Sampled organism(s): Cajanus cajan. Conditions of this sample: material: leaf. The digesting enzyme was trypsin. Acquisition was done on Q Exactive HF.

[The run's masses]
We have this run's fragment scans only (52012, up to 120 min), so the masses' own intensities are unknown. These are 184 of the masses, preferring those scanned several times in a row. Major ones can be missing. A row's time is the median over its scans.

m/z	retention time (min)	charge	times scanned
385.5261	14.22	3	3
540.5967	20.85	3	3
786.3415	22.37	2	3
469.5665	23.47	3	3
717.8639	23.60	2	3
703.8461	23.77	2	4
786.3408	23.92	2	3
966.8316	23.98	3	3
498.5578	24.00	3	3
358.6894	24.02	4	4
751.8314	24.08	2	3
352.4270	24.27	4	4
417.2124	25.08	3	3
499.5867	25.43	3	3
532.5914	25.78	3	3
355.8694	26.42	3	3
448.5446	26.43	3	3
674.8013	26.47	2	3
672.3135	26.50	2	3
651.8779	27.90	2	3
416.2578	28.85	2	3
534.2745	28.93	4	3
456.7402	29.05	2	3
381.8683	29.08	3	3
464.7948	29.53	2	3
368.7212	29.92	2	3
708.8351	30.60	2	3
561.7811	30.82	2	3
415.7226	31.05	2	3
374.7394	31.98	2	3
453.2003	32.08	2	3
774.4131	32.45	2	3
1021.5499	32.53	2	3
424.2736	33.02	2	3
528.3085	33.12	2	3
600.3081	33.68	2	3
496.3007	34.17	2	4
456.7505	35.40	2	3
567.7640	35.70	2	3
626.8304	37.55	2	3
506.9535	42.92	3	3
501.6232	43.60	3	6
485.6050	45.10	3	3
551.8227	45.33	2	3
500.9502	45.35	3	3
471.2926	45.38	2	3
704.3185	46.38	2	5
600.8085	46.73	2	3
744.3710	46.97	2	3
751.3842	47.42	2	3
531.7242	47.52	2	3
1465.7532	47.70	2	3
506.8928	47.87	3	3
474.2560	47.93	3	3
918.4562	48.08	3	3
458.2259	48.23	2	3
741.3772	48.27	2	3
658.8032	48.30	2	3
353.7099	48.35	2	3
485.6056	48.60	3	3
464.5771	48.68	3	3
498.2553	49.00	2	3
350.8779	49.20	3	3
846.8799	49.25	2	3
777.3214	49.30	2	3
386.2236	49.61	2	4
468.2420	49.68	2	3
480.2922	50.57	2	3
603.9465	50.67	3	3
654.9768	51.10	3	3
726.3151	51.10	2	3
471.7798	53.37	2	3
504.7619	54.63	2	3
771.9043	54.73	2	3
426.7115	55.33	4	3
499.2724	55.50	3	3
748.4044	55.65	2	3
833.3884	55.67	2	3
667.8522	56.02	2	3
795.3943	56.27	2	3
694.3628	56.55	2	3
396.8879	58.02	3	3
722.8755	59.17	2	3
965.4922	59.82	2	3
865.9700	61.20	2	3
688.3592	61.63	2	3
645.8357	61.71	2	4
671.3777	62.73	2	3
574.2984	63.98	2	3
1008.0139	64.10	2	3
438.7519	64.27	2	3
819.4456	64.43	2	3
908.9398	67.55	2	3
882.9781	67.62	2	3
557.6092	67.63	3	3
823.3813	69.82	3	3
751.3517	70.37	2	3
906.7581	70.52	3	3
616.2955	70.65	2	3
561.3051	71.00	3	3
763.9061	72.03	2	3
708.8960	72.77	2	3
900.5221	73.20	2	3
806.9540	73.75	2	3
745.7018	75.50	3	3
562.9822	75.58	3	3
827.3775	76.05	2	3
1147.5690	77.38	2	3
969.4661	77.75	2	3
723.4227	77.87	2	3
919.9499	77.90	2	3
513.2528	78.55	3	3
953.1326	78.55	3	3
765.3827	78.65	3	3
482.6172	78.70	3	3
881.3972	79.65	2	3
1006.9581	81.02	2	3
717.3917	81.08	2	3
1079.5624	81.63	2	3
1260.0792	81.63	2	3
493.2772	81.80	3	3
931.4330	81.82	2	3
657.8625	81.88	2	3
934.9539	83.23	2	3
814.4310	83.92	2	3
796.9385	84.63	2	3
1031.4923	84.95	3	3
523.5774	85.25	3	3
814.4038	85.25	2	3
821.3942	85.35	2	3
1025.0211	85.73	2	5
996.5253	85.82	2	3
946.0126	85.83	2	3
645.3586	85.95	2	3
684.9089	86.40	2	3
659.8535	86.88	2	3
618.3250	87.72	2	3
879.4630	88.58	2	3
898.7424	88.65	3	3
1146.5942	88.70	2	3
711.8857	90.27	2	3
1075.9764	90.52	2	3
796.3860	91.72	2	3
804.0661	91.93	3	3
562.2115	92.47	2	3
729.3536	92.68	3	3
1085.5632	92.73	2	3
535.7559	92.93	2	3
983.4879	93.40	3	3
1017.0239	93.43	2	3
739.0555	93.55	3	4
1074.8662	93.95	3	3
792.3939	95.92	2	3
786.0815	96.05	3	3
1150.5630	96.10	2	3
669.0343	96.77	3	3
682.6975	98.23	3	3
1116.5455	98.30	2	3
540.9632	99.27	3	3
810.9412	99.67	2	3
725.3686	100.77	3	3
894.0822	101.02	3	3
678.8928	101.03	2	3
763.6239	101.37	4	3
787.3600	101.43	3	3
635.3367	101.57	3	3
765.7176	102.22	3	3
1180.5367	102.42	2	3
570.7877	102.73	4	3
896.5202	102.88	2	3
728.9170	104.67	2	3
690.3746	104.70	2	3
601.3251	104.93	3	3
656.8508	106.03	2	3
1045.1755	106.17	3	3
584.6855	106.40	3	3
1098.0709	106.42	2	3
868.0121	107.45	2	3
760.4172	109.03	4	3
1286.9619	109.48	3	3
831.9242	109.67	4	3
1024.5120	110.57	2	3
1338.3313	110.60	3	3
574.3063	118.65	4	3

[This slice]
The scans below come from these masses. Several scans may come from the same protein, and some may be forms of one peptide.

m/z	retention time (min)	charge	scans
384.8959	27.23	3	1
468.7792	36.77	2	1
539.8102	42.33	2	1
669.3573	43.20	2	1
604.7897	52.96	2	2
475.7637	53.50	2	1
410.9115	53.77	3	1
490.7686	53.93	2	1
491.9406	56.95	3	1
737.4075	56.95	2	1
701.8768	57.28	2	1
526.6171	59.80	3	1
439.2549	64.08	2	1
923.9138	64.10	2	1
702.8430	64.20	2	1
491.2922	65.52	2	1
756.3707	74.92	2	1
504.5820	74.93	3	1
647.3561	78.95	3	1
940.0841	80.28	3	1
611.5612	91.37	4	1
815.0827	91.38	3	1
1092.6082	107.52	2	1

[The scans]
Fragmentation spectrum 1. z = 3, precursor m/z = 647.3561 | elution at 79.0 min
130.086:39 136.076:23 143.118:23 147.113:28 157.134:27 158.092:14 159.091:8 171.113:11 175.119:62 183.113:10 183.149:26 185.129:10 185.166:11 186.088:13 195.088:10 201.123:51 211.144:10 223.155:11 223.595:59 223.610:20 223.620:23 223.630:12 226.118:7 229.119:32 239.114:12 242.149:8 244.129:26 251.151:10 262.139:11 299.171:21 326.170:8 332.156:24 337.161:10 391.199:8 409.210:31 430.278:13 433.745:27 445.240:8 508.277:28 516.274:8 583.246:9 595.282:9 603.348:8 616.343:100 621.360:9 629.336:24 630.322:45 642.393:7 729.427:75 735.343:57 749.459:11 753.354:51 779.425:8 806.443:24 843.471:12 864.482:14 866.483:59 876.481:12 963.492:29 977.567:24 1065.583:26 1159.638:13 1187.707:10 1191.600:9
Annotation:
  130.086 y1-NH3
  143.118 a2
  147.113 y1
  171.113 b2
  244.129 y2-H2O
  262.139 y2
  391.199 y3-H2O
  409.210 y3
  508.277 y4
  595.282 b6
  603.348 y5-H2O
  621.360 y5
  735.343 b8-H2O
  749.459 y6
  753.354 b8
  864.482 y7
  963.492 b10
  977.567 y8
  1187.707 y10
  1191.600 b12
Shortlist: {"GITHGEASPLLDKIVFDK": "secure, 99%"}
Protein: Long-chain-fatty-acid--CoA ligase (KK1_025360, A0A151SCT1)

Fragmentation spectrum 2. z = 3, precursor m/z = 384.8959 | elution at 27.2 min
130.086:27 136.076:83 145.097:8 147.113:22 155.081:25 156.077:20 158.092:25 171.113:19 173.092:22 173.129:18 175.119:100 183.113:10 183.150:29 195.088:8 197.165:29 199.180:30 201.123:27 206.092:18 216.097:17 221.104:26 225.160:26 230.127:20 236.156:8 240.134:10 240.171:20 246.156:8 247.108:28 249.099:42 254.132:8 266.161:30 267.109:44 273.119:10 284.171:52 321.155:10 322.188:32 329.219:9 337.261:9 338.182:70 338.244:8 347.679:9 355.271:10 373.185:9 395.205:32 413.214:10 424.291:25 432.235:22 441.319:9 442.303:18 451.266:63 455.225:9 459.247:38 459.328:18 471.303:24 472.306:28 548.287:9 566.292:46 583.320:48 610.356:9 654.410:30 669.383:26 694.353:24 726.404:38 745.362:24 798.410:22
Annotation:
  130.086 y1-NH3
  147.113 y1
  225.160 b2-NH3
  266.161 y2-H2O
  273.119 internal SQG
  284.171 y2
  337.261 b3-H2O
  338.244 b3-NH3
  347.679 y6-NH3(2+)
  355.271 b3
  395.205 y3-H2O
  413.214 y3
  424.291 b4-H2O
  442.303 b4
  566.292 y5-NH3
  583.320 y5
  610.356 b6-NH3
  694.353 y6-NH3
  798.410 y7
Shortlist: {"KLISQGLEHK": "probable, 95%"}
Protein: Ubiquitin carboxyl-terminal hydrolase 10 (KK1_007253, A0A151U5N2)

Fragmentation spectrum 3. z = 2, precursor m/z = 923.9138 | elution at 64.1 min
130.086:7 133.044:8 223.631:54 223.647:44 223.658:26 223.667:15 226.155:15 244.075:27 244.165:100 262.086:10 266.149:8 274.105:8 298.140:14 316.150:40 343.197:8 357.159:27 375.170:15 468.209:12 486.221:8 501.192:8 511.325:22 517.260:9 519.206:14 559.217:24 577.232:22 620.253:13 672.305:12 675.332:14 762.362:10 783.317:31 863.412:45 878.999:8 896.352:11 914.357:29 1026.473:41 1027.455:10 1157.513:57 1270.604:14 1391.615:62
Annotation:
  130.086 y1-NH3
  133.044 imm C(cam)
  226.155 y2-H2O
  244.075 internal C[Carbamidomethyl]T-H2O
  244.165 y2
  262.086 internal C[Carbamidomethyl]T
  274.105 internal TGD
  298.140 b3-H2O
  316.150 b3
  357.159 internal IC[Carbamidomethyl]T-H2O
  375.170 internal IC[Carbamidomethyl]T
  517.260 y5
  559.217 b5-H2O
  577.232 b5
  672.305 b6-H2O
  675.332 y7
  762.362 y8
  863.412 y9
  1026.473 y10
  1157.513 y11
  1270.604 y12
Shortlist: {"SDIC[Carbamidomethyl]TIMYTSGTTGDPK": "secure, 99%"}
Protein: Long-chain-fatty-acid--CoA ligase (KK1_025360, A0A151SCT1)

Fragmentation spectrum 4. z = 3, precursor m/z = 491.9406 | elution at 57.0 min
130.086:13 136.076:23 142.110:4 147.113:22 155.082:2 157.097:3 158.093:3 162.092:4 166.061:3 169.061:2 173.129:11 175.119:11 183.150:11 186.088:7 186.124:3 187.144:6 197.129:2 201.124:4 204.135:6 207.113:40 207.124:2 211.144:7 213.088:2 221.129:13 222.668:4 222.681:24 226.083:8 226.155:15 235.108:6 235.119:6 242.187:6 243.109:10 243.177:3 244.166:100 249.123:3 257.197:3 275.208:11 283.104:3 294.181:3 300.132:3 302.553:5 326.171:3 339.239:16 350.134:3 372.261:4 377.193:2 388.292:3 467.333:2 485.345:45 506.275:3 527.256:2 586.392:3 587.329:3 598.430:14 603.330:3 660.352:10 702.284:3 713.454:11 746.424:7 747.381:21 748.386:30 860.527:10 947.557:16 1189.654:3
Annotation:
  130.086 y1-NH3
  147.113 y1
  157.097 b2
  243.177 y4(2+)
  257.197 y2-H2O
  275.208 y2
  300.132 internal GQN
  326.171 internal DLP
  339.239 internal PLK
  350.134 internal SFD
  388.292 y3
  467.333 y4-H2O
  485.345 y4
  527.256 b5
  598.430 y5
  713.454 y6
  860.527 y7
  947.557 y8
  1189.654 y10
Shortlist: {"VGQNQSFDLPLKK": "secure, 99%"}
Protein: Long-chain-fatty-acid--CoA ligase (KK1_025360, A0A151SCT1)

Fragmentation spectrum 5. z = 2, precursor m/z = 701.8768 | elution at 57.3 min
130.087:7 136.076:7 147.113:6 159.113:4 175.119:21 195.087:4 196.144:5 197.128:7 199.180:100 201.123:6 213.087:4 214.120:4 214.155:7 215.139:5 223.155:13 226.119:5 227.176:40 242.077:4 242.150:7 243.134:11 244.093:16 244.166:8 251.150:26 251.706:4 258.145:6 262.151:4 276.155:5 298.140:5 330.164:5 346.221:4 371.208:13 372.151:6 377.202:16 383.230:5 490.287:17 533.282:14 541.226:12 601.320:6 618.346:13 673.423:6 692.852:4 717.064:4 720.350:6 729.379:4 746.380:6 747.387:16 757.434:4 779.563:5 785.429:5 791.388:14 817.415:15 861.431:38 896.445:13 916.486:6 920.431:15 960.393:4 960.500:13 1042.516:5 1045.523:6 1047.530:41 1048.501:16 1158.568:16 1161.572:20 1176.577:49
Annotation:
  130.087 y1-NH3
  147.113 y1
  197.128 internal LT-H2O
  199.180 a2
  214.120 internal VN
  214.155 internal QL-CO
  215.139 internal LT
  227.176 b2
  242.150 internal QL
  243.134 internal LE
  244.093 internal NE
  258.145 y2-H2O
  276.155 y2
  330.164 internal LES
  372.151 internal NEQ
  377.202 y3
  490.287 y4
  601.320 y5-NH3
  618.346 y5
  729.379 y6-H2O
  747.387 y6
  861.431 y7
  960.500 y8
  1047.530 y9
  1158.568 y10-H2O
  1176.577 y10
Shortlist: {"LLESVNEQLTEK": "secure, 99%"}
Protein: Long-chain-fatty-acid--CoA ligase (KK1_025360, A0A151SCT1)

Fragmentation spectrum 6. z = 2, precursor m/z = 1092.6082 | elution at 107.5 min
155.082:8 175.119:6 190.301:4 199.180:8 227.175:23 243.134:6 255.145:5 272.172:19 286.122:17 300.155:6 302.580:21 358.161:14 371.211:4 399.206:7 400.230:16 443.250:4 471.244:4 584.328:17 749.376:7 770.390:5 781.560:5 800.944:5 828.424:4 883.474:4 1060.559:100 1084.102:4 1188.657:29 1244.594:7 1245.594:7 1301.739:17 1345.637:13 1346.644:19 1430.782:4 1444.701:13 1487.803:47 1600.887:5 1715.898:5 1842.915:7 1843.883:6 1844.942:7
Annotation:
  175.119 y1
  199.180 a2
  227.175 b2
  255.145 y2-NH3
  272.172 y2
  300.155 internal IGE
  358.161 internal IED
  471.244 internal LIED
  584.328 b5
  749.376 y6
  800.944 y14(2+)
  883.474 b8
  1060.559 y9
  1084.102 prec-NH3(2+)
  1188.657 y10
  1301.739 y11
  1430.782 y12
  1487.803 y13
  1600.887 y14
  1844.942 y16
Shortlist: {"LLIEDIGELKPTIFC[Carbamidomethyl]AVPR": "secure, 99%"}
Protein: Long-chain-fatty-acid--CoA ligase (KK1_025360, A0A151SCT1)
Likely interfering peptide: EIVPGMIVTGMEVAEIDGAPR (2+, m/z 1092.56): b2 243.134, y4 400.230, y8 828.424, y12 1244.594, y13 1345.637, y14 1444.701, y18 1842.915

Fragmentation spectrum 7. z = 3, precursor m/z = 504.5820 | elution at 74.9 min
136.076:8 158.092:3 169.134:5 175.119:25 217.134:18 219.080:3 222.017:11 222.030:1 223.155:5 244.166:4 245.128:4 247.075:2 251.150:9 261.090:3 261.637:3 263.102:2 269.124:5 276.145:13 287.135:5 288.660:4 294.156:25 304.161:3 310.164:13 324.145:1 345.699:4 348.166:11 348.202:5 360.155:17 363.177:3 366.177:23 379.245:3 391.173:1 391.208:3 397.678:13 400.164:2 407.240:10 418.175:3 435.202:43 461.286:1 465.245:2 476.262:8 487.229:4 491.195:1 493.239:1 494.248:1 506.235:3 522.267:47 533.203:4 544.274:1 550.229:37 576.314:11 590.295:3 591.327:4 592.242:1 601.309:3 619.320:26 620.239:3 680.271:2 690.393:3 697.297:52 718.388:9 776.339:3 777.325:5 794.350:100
Annotation:
  158.092 y1-NH3
  175.119 y1
  217.134 internal PF-CO
  219.080 internal DM-CO
  223.155 internal HL-CO
  245.128 internal PF
  247.075 internal DM
  251.150 internal HL
  261.090 internal ME
  261.637 b5(2+)
  263.102 internal FD
  276.145 b3-H2O
  287.135 y2-NH3
  294.156 b3
  304.161 y2
  310.164 b6(2+)
  360.155 internal PFD
  366.177 internal HLD
  379.245 a4
  397.678 y6(2+)
  407.240 b4
  418.175 y3-NH3
  435.202 y3
  465.245 internal VHLD
  487.229 y8-NH3(2+)
  491.195 internal PFDM
  522.267 b5
  533.203 y4-NH3
  550.229 y4
  591.327 a6
  601.309 b6-H2O
  619.320 b6
  620.239 internal PFDME
  680.271 y5-NH3
  690.393 a7
  697.297 y5
  718.388 b7
  776.339 y6-H2O
  777.325 y6-NH3
  794.350 y6
Shortlist: {"GVHLDPVPFDMER": "secure, 99%"}
Protein: Long-chain-fatty-acid--CoA ligase (KK1_025360, A0A151SCT1)

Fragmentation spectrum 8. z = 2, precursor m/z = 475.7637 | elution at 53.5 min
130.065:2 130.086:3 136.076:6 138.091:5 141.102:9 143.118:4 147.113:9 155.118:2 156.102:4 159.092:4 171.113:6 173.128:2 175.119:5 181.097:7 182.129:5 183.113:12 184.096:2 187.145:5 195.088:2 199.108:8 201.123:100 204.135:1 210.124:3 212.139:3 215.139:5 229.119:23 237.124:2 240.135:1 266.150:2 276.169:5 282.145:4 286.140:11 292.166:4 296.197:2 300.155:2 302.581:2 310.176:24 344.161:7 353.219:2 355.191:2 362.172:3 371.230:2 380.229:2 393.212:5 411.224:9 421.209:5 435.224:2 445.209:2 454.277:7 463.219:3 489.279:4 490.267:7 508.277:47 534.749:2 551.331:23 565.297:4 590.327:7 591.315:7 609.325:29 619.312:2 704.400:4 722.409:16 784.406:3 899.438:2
Annotation:
  130.086 y1-NH3
  136.076 imm Y
  147.113 y1
  171.113 internal TP-CO
  181.097 internal TP-H2O
  187.145 internal IT-CO
  199.108 internal TP
  201.123 a2
  215.139 internal IT
  229.119 b2
  282.145 internal TPT-H2O
  292.166 y2-H2O
  300.155 internal TPT
  310.176 y2
  344.161 internal PTY-H2O
  362.172 internal PTY
  393.212 y3-H2O
  411.224 y3
  463.219 internal TPTY
  490.267 y4-H2O
  508.277 y4
  591.315 y5-H2O
  609.325 y5
  704.400 y6-H2O
  722.409 y6
Shortlist: {"DLITPTYK": "secure, 99%"}
Protein: Long-chain-fatty-acid--CoA ligase (KK1_025360, A0A151SCT1)

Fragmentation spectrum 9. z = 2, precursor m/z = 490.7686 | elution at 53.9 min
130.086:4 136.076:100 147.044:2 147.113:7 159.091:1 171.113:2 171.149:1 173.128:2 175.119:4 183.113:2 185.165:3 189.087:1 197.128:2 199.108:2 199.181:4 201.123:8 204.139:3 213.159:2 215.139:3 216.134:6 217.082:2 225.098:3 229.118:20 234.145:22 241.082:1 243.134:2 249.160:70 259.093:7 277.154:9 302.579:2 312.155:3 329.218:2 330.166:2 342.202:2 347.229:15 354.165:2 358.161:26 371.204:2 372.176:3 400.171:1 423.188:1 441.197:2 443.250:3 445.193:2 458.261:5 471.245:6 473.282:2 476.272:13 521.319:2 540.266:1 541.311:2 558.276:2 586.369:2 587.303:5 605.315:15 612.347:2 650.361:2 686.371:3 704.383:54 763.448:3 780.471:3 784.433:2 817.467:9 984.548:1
Annotation:
  130.086 y1-NH3
  136.076 imm Y
  147.113 y1
  173.128 internal LS-CO
  183.113 internal LS-H2O
  185.165 internal IV-CO
  201.123 internal LS
  213.159 internal IV
  215.139 internal EL-CO
  216.134 y2-H2O
  229.118 internal VE
  234.145 y2
  241.082 internal EE-H2O
  243.134 internal EL
  249.160 a2
  259.093 internal EE
  277.154 b2
  312.155 internal ELS-H2O
  329.218 y3-H2O
  330.166 internal ELS
  342.202 internal IVE
  347.229 y3
  354.165 internal EEL-H2O
  358.161 internal VEE
  372.176 internal EEL
  458.261 y4-H2O
  471.245 internal IVEE
  476.272 y4
  587.303 y5-H2O
  605.315 y5
  686.371 y6-H2O
  704.383 y6
  817.467 y7
Shortlist: {"YIVEELSK": "secure, 99%"}
Protein: Long-chain-fatty-acid--CoA ligase (KK1_025360, A0A151SCT1)

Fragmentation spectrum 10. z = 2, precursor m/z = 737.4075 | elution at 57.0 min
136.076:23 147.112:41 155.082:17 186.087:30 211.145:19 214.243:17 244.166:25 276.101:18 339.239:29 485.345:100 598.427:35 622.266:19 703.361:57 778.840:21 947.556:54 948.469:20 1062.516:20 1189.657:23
The same neutral mass as scan 4, at another charge and at about the same time. The peaks in common include scan 4's y1, y4, y5, y8 and y10.
Annotation:
  147.112 y1
  186.087 internal GQ
  211.145 internal LP
  339.239 internal PLK
  485.345 y4
  598.427 y5
  947.556 y8
  1189.657 y10
Shortlist: {"VGQNQSFDLPLKK": "probable, 90%"}
Protein: Long-chain-fatty-acid--CoA ligase (KK1_025360, A0A151SCT1)

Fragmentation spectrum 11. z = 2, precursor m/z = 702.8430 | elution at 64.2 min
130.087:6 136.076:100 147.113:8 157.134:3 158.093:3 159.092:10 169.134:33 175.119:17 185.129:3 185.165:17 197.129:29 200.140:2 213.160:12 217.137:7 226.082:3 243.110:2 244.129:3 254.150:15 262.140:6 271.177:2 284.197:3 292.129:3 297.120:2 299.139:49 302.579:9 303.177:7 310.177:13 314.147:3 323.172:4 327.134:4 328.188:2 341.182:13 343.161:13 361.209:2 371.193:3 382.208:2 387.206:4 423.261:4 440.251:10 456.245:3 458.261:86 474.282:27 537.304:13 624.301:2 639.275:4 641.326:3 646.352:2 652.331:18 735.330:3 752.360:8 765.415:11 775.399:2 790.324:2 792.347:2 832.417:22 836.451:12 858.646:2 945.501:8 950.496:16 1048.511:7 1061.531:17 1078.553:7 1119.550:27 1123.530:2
Annotation:
  130.087 y1-NH3
  136.076 imm Y
  147.113 y1
  299.139 a2
  310.177 y2
  314.147 internal QNA
  327.134 b2
  343.161 internal IDN
  423.261 y3
  456.245 internal IDNL
  537.304 y4
  652.331 y5
  765.415 y6
  836.451 y7
  950.496 y8
  1061.531 y9-NH3
  1078.553 y9
Shortlist: {"YYQNAIDNLYK": "secure, 99%"}
Protein: Long-chain-fatty-acid--CoA ligase (KK1_025360, A0A151SCT1)

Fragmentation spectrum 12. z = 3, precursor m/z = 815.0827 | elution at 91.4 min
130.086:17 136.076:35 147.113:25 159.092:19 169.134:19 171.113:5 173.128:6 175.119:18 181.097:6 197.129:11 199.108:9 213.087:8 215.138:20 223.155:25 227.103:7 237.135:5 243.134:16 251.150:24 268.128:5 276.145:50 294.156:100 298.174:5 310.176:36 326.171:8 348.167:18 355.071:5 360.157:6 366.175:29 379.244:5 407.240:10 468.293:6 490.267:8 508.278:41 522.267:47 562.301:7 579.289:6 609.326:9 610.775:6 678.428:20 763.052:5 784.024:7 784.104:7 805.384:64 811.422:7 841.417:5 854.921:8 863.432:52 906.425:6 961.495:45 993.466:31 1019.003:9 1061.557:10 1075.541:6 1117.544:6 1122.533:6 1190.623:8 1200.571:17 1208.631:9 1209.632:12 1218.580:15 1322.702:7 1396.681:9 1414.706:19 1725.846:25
Relative to scan 7, the neutral mass is about 931.50 Da heavier. The peaks in common include scan 7's b3, b4 and b5. Moved by the same mass, divided by the ion's charge: that scan's y6 to 1725.846 (y14 here), y6(2+) to 863.432 (y14(2+) here).
Annotation:
  130.086 y1-NH3
  136.076 imm Y
  147.113 y1
  169.134 internal PV-CO
  171.113 internal TP-CO
  181.097 internal TP-H2O
  197.129 internal PV
  199.108 internal TP
  213.087 internal DP
  215.138 internal IT
  223.155 internal HL-CO
  237.135 internal VH
  251.150 internal HL
  276.145 b3-H2O
  294.156 b3
  310.176 y2
  326.171 internal LDP
  360.157 internal PFD
  366.175 internal HLD
  379.244 a4
  407.240 b4
  490.267 y4-H2O
  508.278 y4
  522.267 b5
  609.326 y5
  763.052 y19(3+)
  854.921 y14-NH3(2+)
  863.432 y14(2+)
  961.495 y16(2+)
  1019.003 y17(2+)
  1075.541 y18(2+)
  1725.846 y14
Shortlist: {"GVHLDPVPFDMERDLITPTYK": "probable, 90%"}
Protein: Long-chain-fatty-acid--CoA ligase (KK1_025360, A0A151SCT1)

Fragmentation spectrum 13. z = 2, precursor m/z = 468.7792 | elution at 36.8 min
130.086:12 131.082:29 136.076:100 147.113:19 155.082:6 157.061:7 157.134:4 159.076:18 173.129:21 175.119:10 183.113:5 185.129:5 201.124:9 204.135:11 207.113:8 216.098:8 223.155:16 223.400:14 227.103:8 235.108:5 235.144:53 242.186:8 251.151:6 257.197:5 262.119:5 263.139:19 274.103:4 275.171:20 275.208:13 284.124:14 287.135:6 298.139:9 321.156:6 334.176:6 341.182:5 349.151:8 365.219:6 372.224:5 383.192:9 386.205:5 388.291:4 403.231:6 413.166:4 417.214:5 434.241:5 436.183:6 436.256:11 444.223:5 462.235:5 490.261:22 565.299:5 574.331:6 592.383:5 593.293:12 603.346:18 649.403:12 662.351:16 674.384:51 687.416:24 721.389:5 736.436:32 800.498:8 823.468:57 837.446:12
Annotation:
  130.086 y1-NH3
  147.113 y1
  173.129 a2
  183.113 b2-H2O
  201.124 b2
  257.197 y2-H2O
  262.119 internal GGF
  275.208 y2
  349.151 internal SGGF
  388.291 y3
  403.231 y8-H2O(2+)
  592.383 y5
  649.403 y6
  662.351 b7
  736.436 y7
  823.468 y8
Shortlist: {"ISSGGFLKK": "secure, 99%"}
Protein: Long-chain-fatty-acid--CoA ligase (KK1_025360, A0A151SCT1)
Likely interfering peptide: VYALSQAGK (2+, m/z 468.76): y2 204.135, b2 263.139, y3 275.171, b3 334.176, y5 490.261, y6 603.346, y7 674.384, y8 837.446

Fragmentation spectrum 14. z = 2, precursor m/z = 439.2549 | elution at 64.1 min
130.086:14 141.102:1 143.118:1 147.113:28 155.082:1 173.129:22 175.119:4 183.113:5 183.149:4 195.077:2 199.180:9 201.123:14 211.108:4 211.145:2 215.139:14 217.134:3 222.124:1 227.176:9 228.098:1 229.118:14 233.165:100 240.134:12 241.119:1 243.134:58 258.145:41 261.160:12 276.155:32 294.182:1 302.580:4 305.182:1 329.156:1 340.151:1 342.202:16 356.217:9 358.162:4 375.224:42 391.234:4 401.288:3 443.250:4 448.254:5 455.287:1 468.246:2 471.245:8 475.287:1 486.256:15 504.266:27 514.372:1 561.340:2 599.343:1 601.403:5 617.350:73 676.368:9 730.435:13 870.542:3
Annotation:
  130.086 y1-NH3
  147.113 y1
  199.180 internal II-CO
  201.123 internal EV-CO
  211.108 internal EV-H2O
  215.139 internal IE-CO
  227.176 internal II
  229.118 internal EV
  233.165 a2
  243.134 internal IE
  258.145 y2-H2O
  261.160 b2
  276.155 y2
  340.151 internal EVE-H2O
  342.202 internal IEV
  356.217 internal IIE
  358.162 internal EVE
  375.224 y3
  455.287 internal IIEV
  471.245 internal IEVE
  486.256 y4-H2O
  504.266 y4
  599.343 y5-H2O
  617.350 y5
  730.435 y6
Shortlist: {"FIIEVEK": "secure, 99%"}
Protein: Long-chain-fatty-acid--CoA ligase (KK1_025360, A0A151SCT1)

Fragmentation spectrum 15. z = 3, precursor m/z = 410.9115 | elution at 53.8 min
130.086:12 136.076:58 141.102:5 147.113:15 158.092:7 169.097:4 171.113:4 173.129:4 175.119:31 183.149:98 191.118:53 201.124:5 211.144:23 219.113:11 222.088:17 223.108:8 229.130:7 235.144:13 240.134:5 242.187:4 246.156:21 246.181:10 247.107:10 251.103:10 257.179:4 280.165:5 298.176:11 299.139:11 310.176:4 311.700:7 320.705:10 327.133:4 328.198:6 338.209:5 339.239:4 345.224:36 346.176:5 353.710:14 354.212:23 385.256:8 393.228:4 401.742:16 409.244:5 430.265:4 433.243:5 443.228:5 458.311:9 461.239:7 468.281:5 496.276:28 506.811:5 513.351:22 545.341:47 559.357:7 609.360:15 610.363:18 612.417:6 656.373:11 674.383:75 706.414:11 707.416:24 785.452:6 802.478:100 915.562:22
Annotation:
  130.086 y1-NH3
  147.113 y1
  393.228 b7(2+)
  401.742 y6(2+)
  656.373 y5-H2O
  674.383 y5
  785.452 b7
  802.478 y6
Shortlist: {"QATKKLDLWK": "uncertain, 40%"}
Protein: Ubiquitin carboxyl-terminal hydrolase 10 (KK1_007253, A0A151U5N2), if the peptide is right

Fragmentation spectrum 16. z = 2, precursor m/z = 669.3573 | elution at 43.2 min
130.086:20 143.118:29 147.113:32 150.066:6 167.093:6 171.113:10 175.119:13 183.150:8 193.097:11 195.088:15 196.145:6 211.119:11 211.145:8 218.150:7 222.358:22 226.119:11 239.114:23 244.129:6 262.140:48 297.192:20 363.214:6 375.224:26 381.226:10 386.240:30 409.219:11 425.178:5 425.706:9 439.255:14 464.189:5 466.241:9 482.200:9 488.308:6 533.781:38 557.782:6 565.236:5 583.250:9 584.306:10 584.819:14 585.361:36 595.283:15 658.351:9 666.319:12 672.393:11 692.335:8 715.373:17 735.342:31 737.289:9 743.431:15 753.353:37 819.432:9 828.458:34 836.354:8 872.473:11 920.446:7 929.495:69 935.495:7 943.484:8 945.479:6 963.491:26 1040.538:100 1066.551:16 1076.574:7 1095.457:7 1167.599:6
Relative to scan 1, this peptide measures about 602.35 Da lighter. Shared peaks include scan 1's b2, b6, b8, b10, y1 and y2. Shifted by that mass: scan 1's y8 to 375.224 (y3 here), y10 to 585.361 (y5 here).
Annotation:
  130.086 y1-NH3
  143.118 a2
  147.113 y1
  167.093 internal HG-CO
  171.113 b2
  183.150 internal PL-CO
  195.088 internal HG
  211.119 internal TH-CO
  211.145 internal PL
  239.114 internal TH
  244.129 y2-H2O
  262.140 y2
  363.214 y7-H2O(2+)
  375.224 y3
  381.226 a4
  409.219 b4
  425.178 internal THGE
  425.706 b9(2+)
  439.255 internal PLLD
  466.241 b5
  488.308 y4
  533.781 y10(2+)
  584.306 y11(2+)
  585.361 y5
  595.283 b6
  666.319 b7
  672.393 y6
  735.342 b8-H2O
  743.431 y7
  753.353 b8
  872.473 y8
  929.495 y9
  935.495 a10
  945.479 b10-H2O
  963.491 b10
  1066.551 y10
  1076.574 b11
  1167.599 y11
Shortlist: {"GITHGEASPLLDK": "secure, 99%"}
Protein: Long-chain-fatty-acid--CoA ligase (KK1_025360, A0A151SCT1)
Likely interfering peptide: AVKPDLGPGISER (2+, m/z 669.87): y1 175.119, y6 658.351, y7 715.373, y8 828.458, y9 943.484, y10 1040.538

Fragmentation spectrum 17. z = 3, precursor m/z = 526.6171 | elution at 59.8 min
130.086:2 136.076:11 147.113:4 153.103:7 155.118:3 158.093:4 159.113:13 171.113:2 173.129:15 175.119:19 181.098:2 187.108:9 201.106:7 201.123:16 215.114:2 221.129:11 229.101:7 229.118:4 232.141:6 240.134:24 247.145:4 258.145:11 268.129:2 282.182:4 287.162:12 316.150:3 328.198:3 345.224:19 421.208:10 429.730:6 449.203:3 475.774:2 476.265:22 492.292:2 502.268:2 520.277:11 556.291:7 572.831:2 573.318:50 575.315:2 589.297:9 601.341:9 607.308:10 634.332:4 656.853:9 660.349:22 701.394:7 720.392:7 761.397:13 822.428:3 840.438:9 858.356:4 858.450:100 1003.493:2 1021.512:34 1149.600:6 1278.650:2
Annotation:
  136.076 imm Y
  158.093 y1-NH3
  159.113 internal SV-CO
  171.113 internal LG
  173.129 a2
  175.119 y1
  187.108 internal SV
  201.106 internal PM-CO
  201.123 b2
  215.114 y2-NH3
  229.101 internal PM
  229.118 internal VE
  232.141 y2
  240.134 internal EK-H2O
  258.145 internal EK
  282.182 b3-H2O
  287.162 y5(2+)
  316.150 internal SVE
  328.198 y3-NH3
  345.224 y3
  421.208 internal EKY
  429.730 y8(2+)
  449.203 internal YPTS
  476.265 y4
  520.277 internal VEKY
  556.291 y5-NH3
  573.318 y5
  660.349 y6
  720.392 b6
  761.397 y7
  840.438 y8-H2O
  858.450 y8
  1003.493 y9-H2O
  1021.512 y9
  1149.600 y10
  1278.650 y11
Shortlist: {"LSVEKYPTSPMLGR": "secure, 99%"}
Protein: a variant or close relative of Long-chain-fatty-acid--CoA ligase (KK1_025360, A0A151SCT1)

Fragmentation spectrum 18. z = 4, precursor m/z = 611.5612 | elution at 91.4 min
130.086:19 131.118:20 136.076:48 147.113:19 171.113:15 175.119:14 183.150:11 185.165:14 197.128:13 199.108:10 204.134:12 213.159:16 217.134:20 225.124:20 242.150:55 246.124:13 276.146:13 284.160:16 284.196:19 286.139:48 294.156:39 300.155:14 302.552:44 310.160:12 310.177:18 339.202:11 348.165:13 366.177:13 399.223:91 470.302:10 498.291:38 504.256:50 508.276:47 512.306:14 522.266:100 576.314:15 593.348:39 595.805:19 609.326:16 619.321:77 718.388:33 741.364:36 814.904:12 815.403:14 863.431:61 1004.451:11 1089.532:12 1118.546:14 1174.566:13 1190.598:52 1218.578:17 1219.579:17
Same neutral mass as scan 12, at another charge and at about the same time. Recurring here: scan 12's b3, b5, y1, y2, y4, y5 and y14(2+).
Annotation:
  130.086 y1-NH3
  136.076 imm Y
  147.113 y1
  171.113 internal TP-CO
  197.128 internal PV
  199.108 internal TP
  276.146 b3-H2O
  294.156 b3
  300.155 internal TPT
  310.160 b6(2+)
  310.177 y2
  366.177 internal HLD
  399.223 b8-H2O(2+)
  504.256 b5-H2O
  508.276 y4
  522.266 b5
  609.326 y5
  619.321 b6
  718.388 b7
  741.364 y12(2+)
  814.904 y13(2+)
  815.403 y13(2+) 13C
  863.431 y14(2+)
Shortlist: {"GVHLDPVPFDMERDLITPTYK": "secure, 99%"}
Protein: Long-chain-fatty-acid--CoA ligase (KK1_025360, A0A151SCT1)

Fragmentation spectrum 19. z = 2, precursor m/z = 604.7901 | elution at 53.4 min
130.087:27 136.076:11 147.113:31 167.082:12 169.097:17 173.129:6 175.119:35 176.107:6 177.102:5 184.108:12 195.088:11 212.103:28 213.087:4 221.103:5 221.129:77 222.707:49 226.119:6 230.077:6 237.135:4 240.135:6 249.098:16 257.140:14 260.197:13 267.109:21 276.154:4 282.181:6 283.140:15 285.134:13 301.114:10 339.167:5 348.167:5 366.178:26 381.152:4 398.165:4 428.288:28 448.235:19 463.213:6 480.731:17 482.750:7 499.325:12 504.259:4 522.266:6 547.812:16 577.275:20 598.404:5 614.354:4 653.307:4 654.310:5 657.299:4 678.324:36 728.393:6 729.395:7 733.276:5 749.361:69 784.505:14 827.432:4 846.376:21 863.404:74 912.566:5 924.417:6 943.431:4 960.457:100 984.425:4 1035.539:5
Annotation:
  175.119 y1
  184.108 internal PN-CO
  212.103 internal PN
  221.129 a2
  283.140 internal PNA
  366.178 y6-H2O(2+)
  448.235 y3
  480.731 y8(2+)
  577.275 y4
  678.324 y5
  749.361 y6
  846.376 y7-NH3
  863.404 y7
  943.431 y8-NH3
  960.457 y8
Shortlist: {"TFPNATEC[Carbamidomethyl]LR": "secure, 99%"}
Protein: a variant or close relative of Long-chain-fatty-acid--CoA ligase (KK1_025360, A0A151SCT1)

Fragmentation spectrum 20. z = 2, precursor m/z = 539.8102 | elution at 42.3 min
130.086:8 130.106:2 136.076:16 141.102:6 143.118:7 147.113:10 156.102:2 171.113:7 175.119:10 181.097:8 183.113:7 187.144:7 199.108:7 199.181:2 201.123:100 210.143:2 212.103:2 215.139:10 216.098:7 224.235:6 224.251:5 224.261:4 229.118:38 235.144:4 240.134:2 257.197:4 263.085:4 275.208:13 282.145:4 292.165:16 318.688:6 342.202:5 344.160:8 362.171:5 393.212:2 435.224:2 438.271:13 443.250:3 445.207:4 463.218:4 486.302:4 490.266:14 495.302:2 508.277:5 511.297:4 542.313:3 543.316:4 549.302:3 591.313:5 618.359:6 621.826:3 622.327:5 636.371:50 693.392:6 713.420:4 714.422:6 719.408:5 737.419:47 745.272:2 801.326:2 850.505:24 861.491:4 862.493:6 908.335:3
Compared with scan 8, the neutral mass is about 128.09 Da heavier. The peaks in common include that scan's b2 and y1. Shifted by that mass: scan 8's y2 to 438.271 (y3 here), y4 to 636.371 (y5 here), y5 to 737.419 (y6 here), y6 to 850.505 (y7 here).
Annotation:
  130.086 y1-NH3
  136.076 imm Y
  147.113 y1
  171.113 internal TP-CO
  181.097 internal TP-H2O
  187.144 internal IT-CO
  199.108 internal TP
  201.123 a2
  215.139 internal IT
  229.118 b2
  257.197 y2-H2O
  275.208 y2
  292.165 internal YK
  318.688 y5(2+)
  342.202 b3
  344.160 internal PTY-H2O
  362.171 internal PTY
  393.212 internal TYK
  438.271 y3
  443.250 b4
  463.218 internal TPTY
  490.266 internal PTYK
  618.359 y5-H2O
  636.371 y5
  719.408 y6-H2O
  737.419 y6
  850.505 y7
Shortlist: {"DLITPTYKK": "secure, 99%"}
Protein: Long-chain-fatty-acid--CoA ligase (KK1_025360, A0A151SCT1)

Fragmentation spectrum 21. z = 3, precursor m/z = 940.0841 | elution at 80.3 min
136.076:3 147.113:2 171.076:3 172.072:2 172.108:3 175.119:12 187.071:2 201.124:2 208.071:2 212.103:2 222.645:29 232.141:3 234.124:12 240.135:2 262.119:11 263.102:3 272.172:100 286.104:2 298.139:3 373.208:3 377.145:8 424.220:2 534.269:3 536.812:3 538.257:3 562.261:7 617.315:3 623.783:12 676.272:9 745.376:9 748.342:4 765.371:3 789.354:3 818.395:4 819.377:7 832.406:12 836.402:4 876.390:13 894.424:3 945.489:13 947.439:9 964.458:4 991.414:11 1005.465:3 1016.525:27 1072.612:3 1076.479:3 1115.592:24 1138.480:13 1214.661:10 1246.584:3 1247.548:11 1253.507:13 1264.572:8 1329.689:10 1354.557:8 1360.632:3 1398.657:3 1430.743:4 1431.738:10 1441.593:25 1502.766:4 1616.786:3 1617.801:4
Annotation:
  172.072 internal NG
  172.108 a2
  175.119 y1
  201.124 internal IS
  263.102 internal DF
  272.172 y2
  424.220 b4-H2O
  538.257 b9-H2O(2+)
  562.261 b5-NH3
  623.783 b11-H2O(2+)
  676.272 y5
  748.342 b6-NH3
  765.371 b6
  789.354 y6
  818.395 b7-H2O
  819.377 b7-NH3
  836.402 b7
  876.390 y7
  947.439 b8-NH3
  964.458 b8
  991.414 y8
  1076.479 b9-NH3
  1138.480 y9
  1247.548 b11-NH3
  1253.507 y10
  1264.572 b11
  1354.557 y11
  1360.632 b12-NH3
  1441.593 y12
Shortlist: {"QALEHWAQENGISTDFDSLC[Carbamidomethyl]EDPR": "secure, 99%"}
Protein: Long-chain-fatty-acid--CoA ligase (KK1_025360, A0A151SCT1)

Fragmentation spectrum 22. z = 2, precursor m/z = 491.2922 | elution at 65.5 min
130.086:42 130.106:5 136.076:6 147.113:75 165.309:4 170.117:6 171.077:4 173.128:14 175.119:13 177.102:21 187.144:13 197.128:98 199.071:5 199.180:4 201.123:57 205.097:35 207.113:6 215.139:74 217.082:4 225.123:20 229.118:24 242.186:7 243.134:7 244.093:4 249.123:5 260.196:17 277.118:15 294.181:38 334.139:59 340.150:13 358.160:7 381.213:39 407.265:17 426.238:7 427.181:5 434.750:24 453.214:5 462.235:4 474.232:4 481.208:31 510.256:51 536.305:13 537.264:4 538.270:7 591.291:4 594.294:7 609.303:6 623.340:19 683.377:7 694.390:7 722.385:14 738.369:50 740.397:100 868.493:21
Annotation:
  130.086 y1-NH3
  147.113 y1
  242.186 b2
  260.196 y2
  334.139 internal GFE
  407.265 y3
  426.238 y7-NH3(2+)
  434.750 y7(2+)
  462.235 internal KGFE
  481.208 internal GFEF
  536.305 y4
  683.377 y5
  694.390 a6
  722.385 b6
  740.397 y6
  868.493 y7
Shortlist: {"LKGFEFIK": "secure, 99%"}
Protein: Long-chain-fatty-acid--CoA ligase (KK1_025360, A0A151SCT1)
Likely interfering peptide: EIDIESFK (2+, m/z 490.75): b2 243.134, y2 294.181, b3 358.160, y3 381.213, y4 510.256, y5 623.340, y6 738.369

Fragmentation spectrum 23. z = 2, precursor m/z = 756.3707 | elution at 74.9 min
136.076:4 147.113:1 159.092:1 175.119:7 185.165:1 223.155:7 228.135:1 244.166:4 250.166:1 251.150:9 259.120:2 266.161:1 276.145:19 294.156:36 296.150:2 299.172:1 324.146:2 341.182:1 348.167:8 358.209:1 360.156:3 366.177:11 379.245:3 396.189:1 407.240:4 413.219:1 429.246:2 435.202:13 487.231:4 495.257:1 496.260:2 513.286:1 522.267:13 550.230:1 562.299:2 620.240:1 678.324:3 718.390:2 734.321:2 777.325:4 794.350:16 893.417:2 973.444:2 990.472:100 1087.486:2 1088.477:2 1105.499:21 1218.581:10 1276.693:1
The same neutral mass as scan 7, in a different charge state and at about the same time. Shared peaks include scan 7's b3, b4, b5, b7, y1, y3, y4 and y6.
Annotation:
  175.119 y1
  223.155 internal HL-CO
  251.150 internal HL
  266.161 a3
  276.145 b3-H2O
  294.156 b3
  360.156 internal PFD
  366.177 internal HLD
  379.245 a4
  407.240 b4
  435.202 y3
  487.231 y8-NH3(2+)
  522.267 b5
  550.230 y4
  620.240 internal PFDME
  678.324 y11(2+)
  718.390 b7
  777.325 y6-NH3
  794.350 y6
  893.417 y7
  973.444 y8-NH3
  990.472 y8
  1087.486 y9-H2O
  1088.477 y9-NH3
  1105.499 y9
  1218.581 y10
Shortlist: {"GVHLDPVPFDMER": "secure, 99%"}
Protein: Long-chain-fatty-acid--CoA ligase (KK1_025360, A0A151SCT1)

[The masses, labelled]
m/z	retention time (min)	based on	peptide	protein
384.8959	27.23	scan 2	KLISQGLEHK	Ubiquitin carboxyl-terminal hydrolase 10 (A0A151U5N2)
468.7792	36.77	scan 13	ISSGGFLKK	Long-chain-fatty-acid--CoA ligase (A0A151SCT1)
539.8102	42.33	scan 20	DLITPTYKK	Long-chain-fatty-acid--CoA ligase (A0A151SCT1)
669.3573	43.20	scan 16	GITHGEASPLLDK	Long-chain-fatty-acid--CoA ligase (A0A151SCT1)
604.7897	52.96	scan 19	TFPNATEC[Carbamidomethyl]LR	a variant or close relative of Long-chain-fatty-acid--CoA ligase (A0A151SCT1)
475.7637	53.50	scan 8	DLITPTYK	Long-chain-fatty-acid--CoA ligase (A0A151SCT1)
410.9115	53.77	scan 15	QATKKLDLWK (only a guess)	Ubiquitin carboxyl-terminal hydrolase 10 (A0A151U5N2), if the peptide is right
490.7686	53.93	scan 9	YIVEELSK	Long-chain-fatty-acid--CoA ligase (A0A151SCT1)
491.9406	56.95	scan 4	VGQNQSFDLPLKK	Long-chain-fatty-acid--CoA ligase (A0A151SCT1)
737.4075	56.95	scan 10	VGQNQSFDLPLKK	Long-chain-fatty-acid--CoA ligase (A0A151SCT1)
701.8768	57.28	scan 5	LLESVNEQLTEK	Long-chain-fatty-acid--CoA ligase (A0A151SCT1)
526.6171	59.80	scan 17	LSVEKYPTSPMLGR	a variant or close relative of Long-chain-fatty-acid--CoA ligase (A0A151SCT1)
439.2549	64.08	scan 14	FIIEVEK	Long-chain-fatty-acid--CoA ligase (A0A151SCT1)
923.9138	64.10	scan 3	SDIC[Carbamidomethyl]TIMYTSGTTGDPK	Long-chain-fatty-acid--CoA ligase (A0A151SCT1)
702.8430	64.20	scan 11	YYQNAIDNLYK	Long-chain-fatty-acid--CoA ligase (A0A151SCT1)
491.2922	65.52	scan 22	LKGFEFIK	Long-chain-fatty-acid--CoA ligase (A0A151SCT1)
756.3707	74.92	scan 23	GVHLDPVPFDMER	Long-chain-fatty-acid--CoA ligase (A0A151SCT1)
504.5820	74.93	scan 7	GVHLDPVPFDMER	Long-chain-fatty-acid--CoA ligase (A0A151SCT1)
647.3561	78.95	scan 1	GITHGEASPLLDKIVFDK	Long-chain-fatty-acid--CoA ligase (A0A151SCT1)
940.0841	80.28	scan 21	QALEHWAQENGISTDFDSLC[Carbamidomethyl]EDPR	Long-chain-fatty-acid--CoA ligase (A0A151SCT1)
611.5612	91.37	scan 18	GVHLDPVPFDMERDLITPTYK	Long-chain-fatty-acid--CoA ligase (A0A151SCT1)
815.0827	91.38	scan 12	GVHLDPVPFDMERDLITPTYK	Long-chain-fatty-acid--CoA ligase (A0A151SCT1)
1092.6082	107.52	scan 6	LLIEDIGELKPTIFC[Carbamidomethyl]AVPR	Long-chain-fatty-acid--CoA ligase (A0A151SCT1)

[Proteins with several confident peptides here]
- Scans 1, 3, 4, 5, 6, 7, 8, 9, 10, 11, 12, 13, 14, 16, 17, 18, 19, 20, 21, 22 and 23: 18 peptides of Long-chain-fatty-acid--CoA ligase (KK1_025360, A0A151SCT1) or of its close relatives.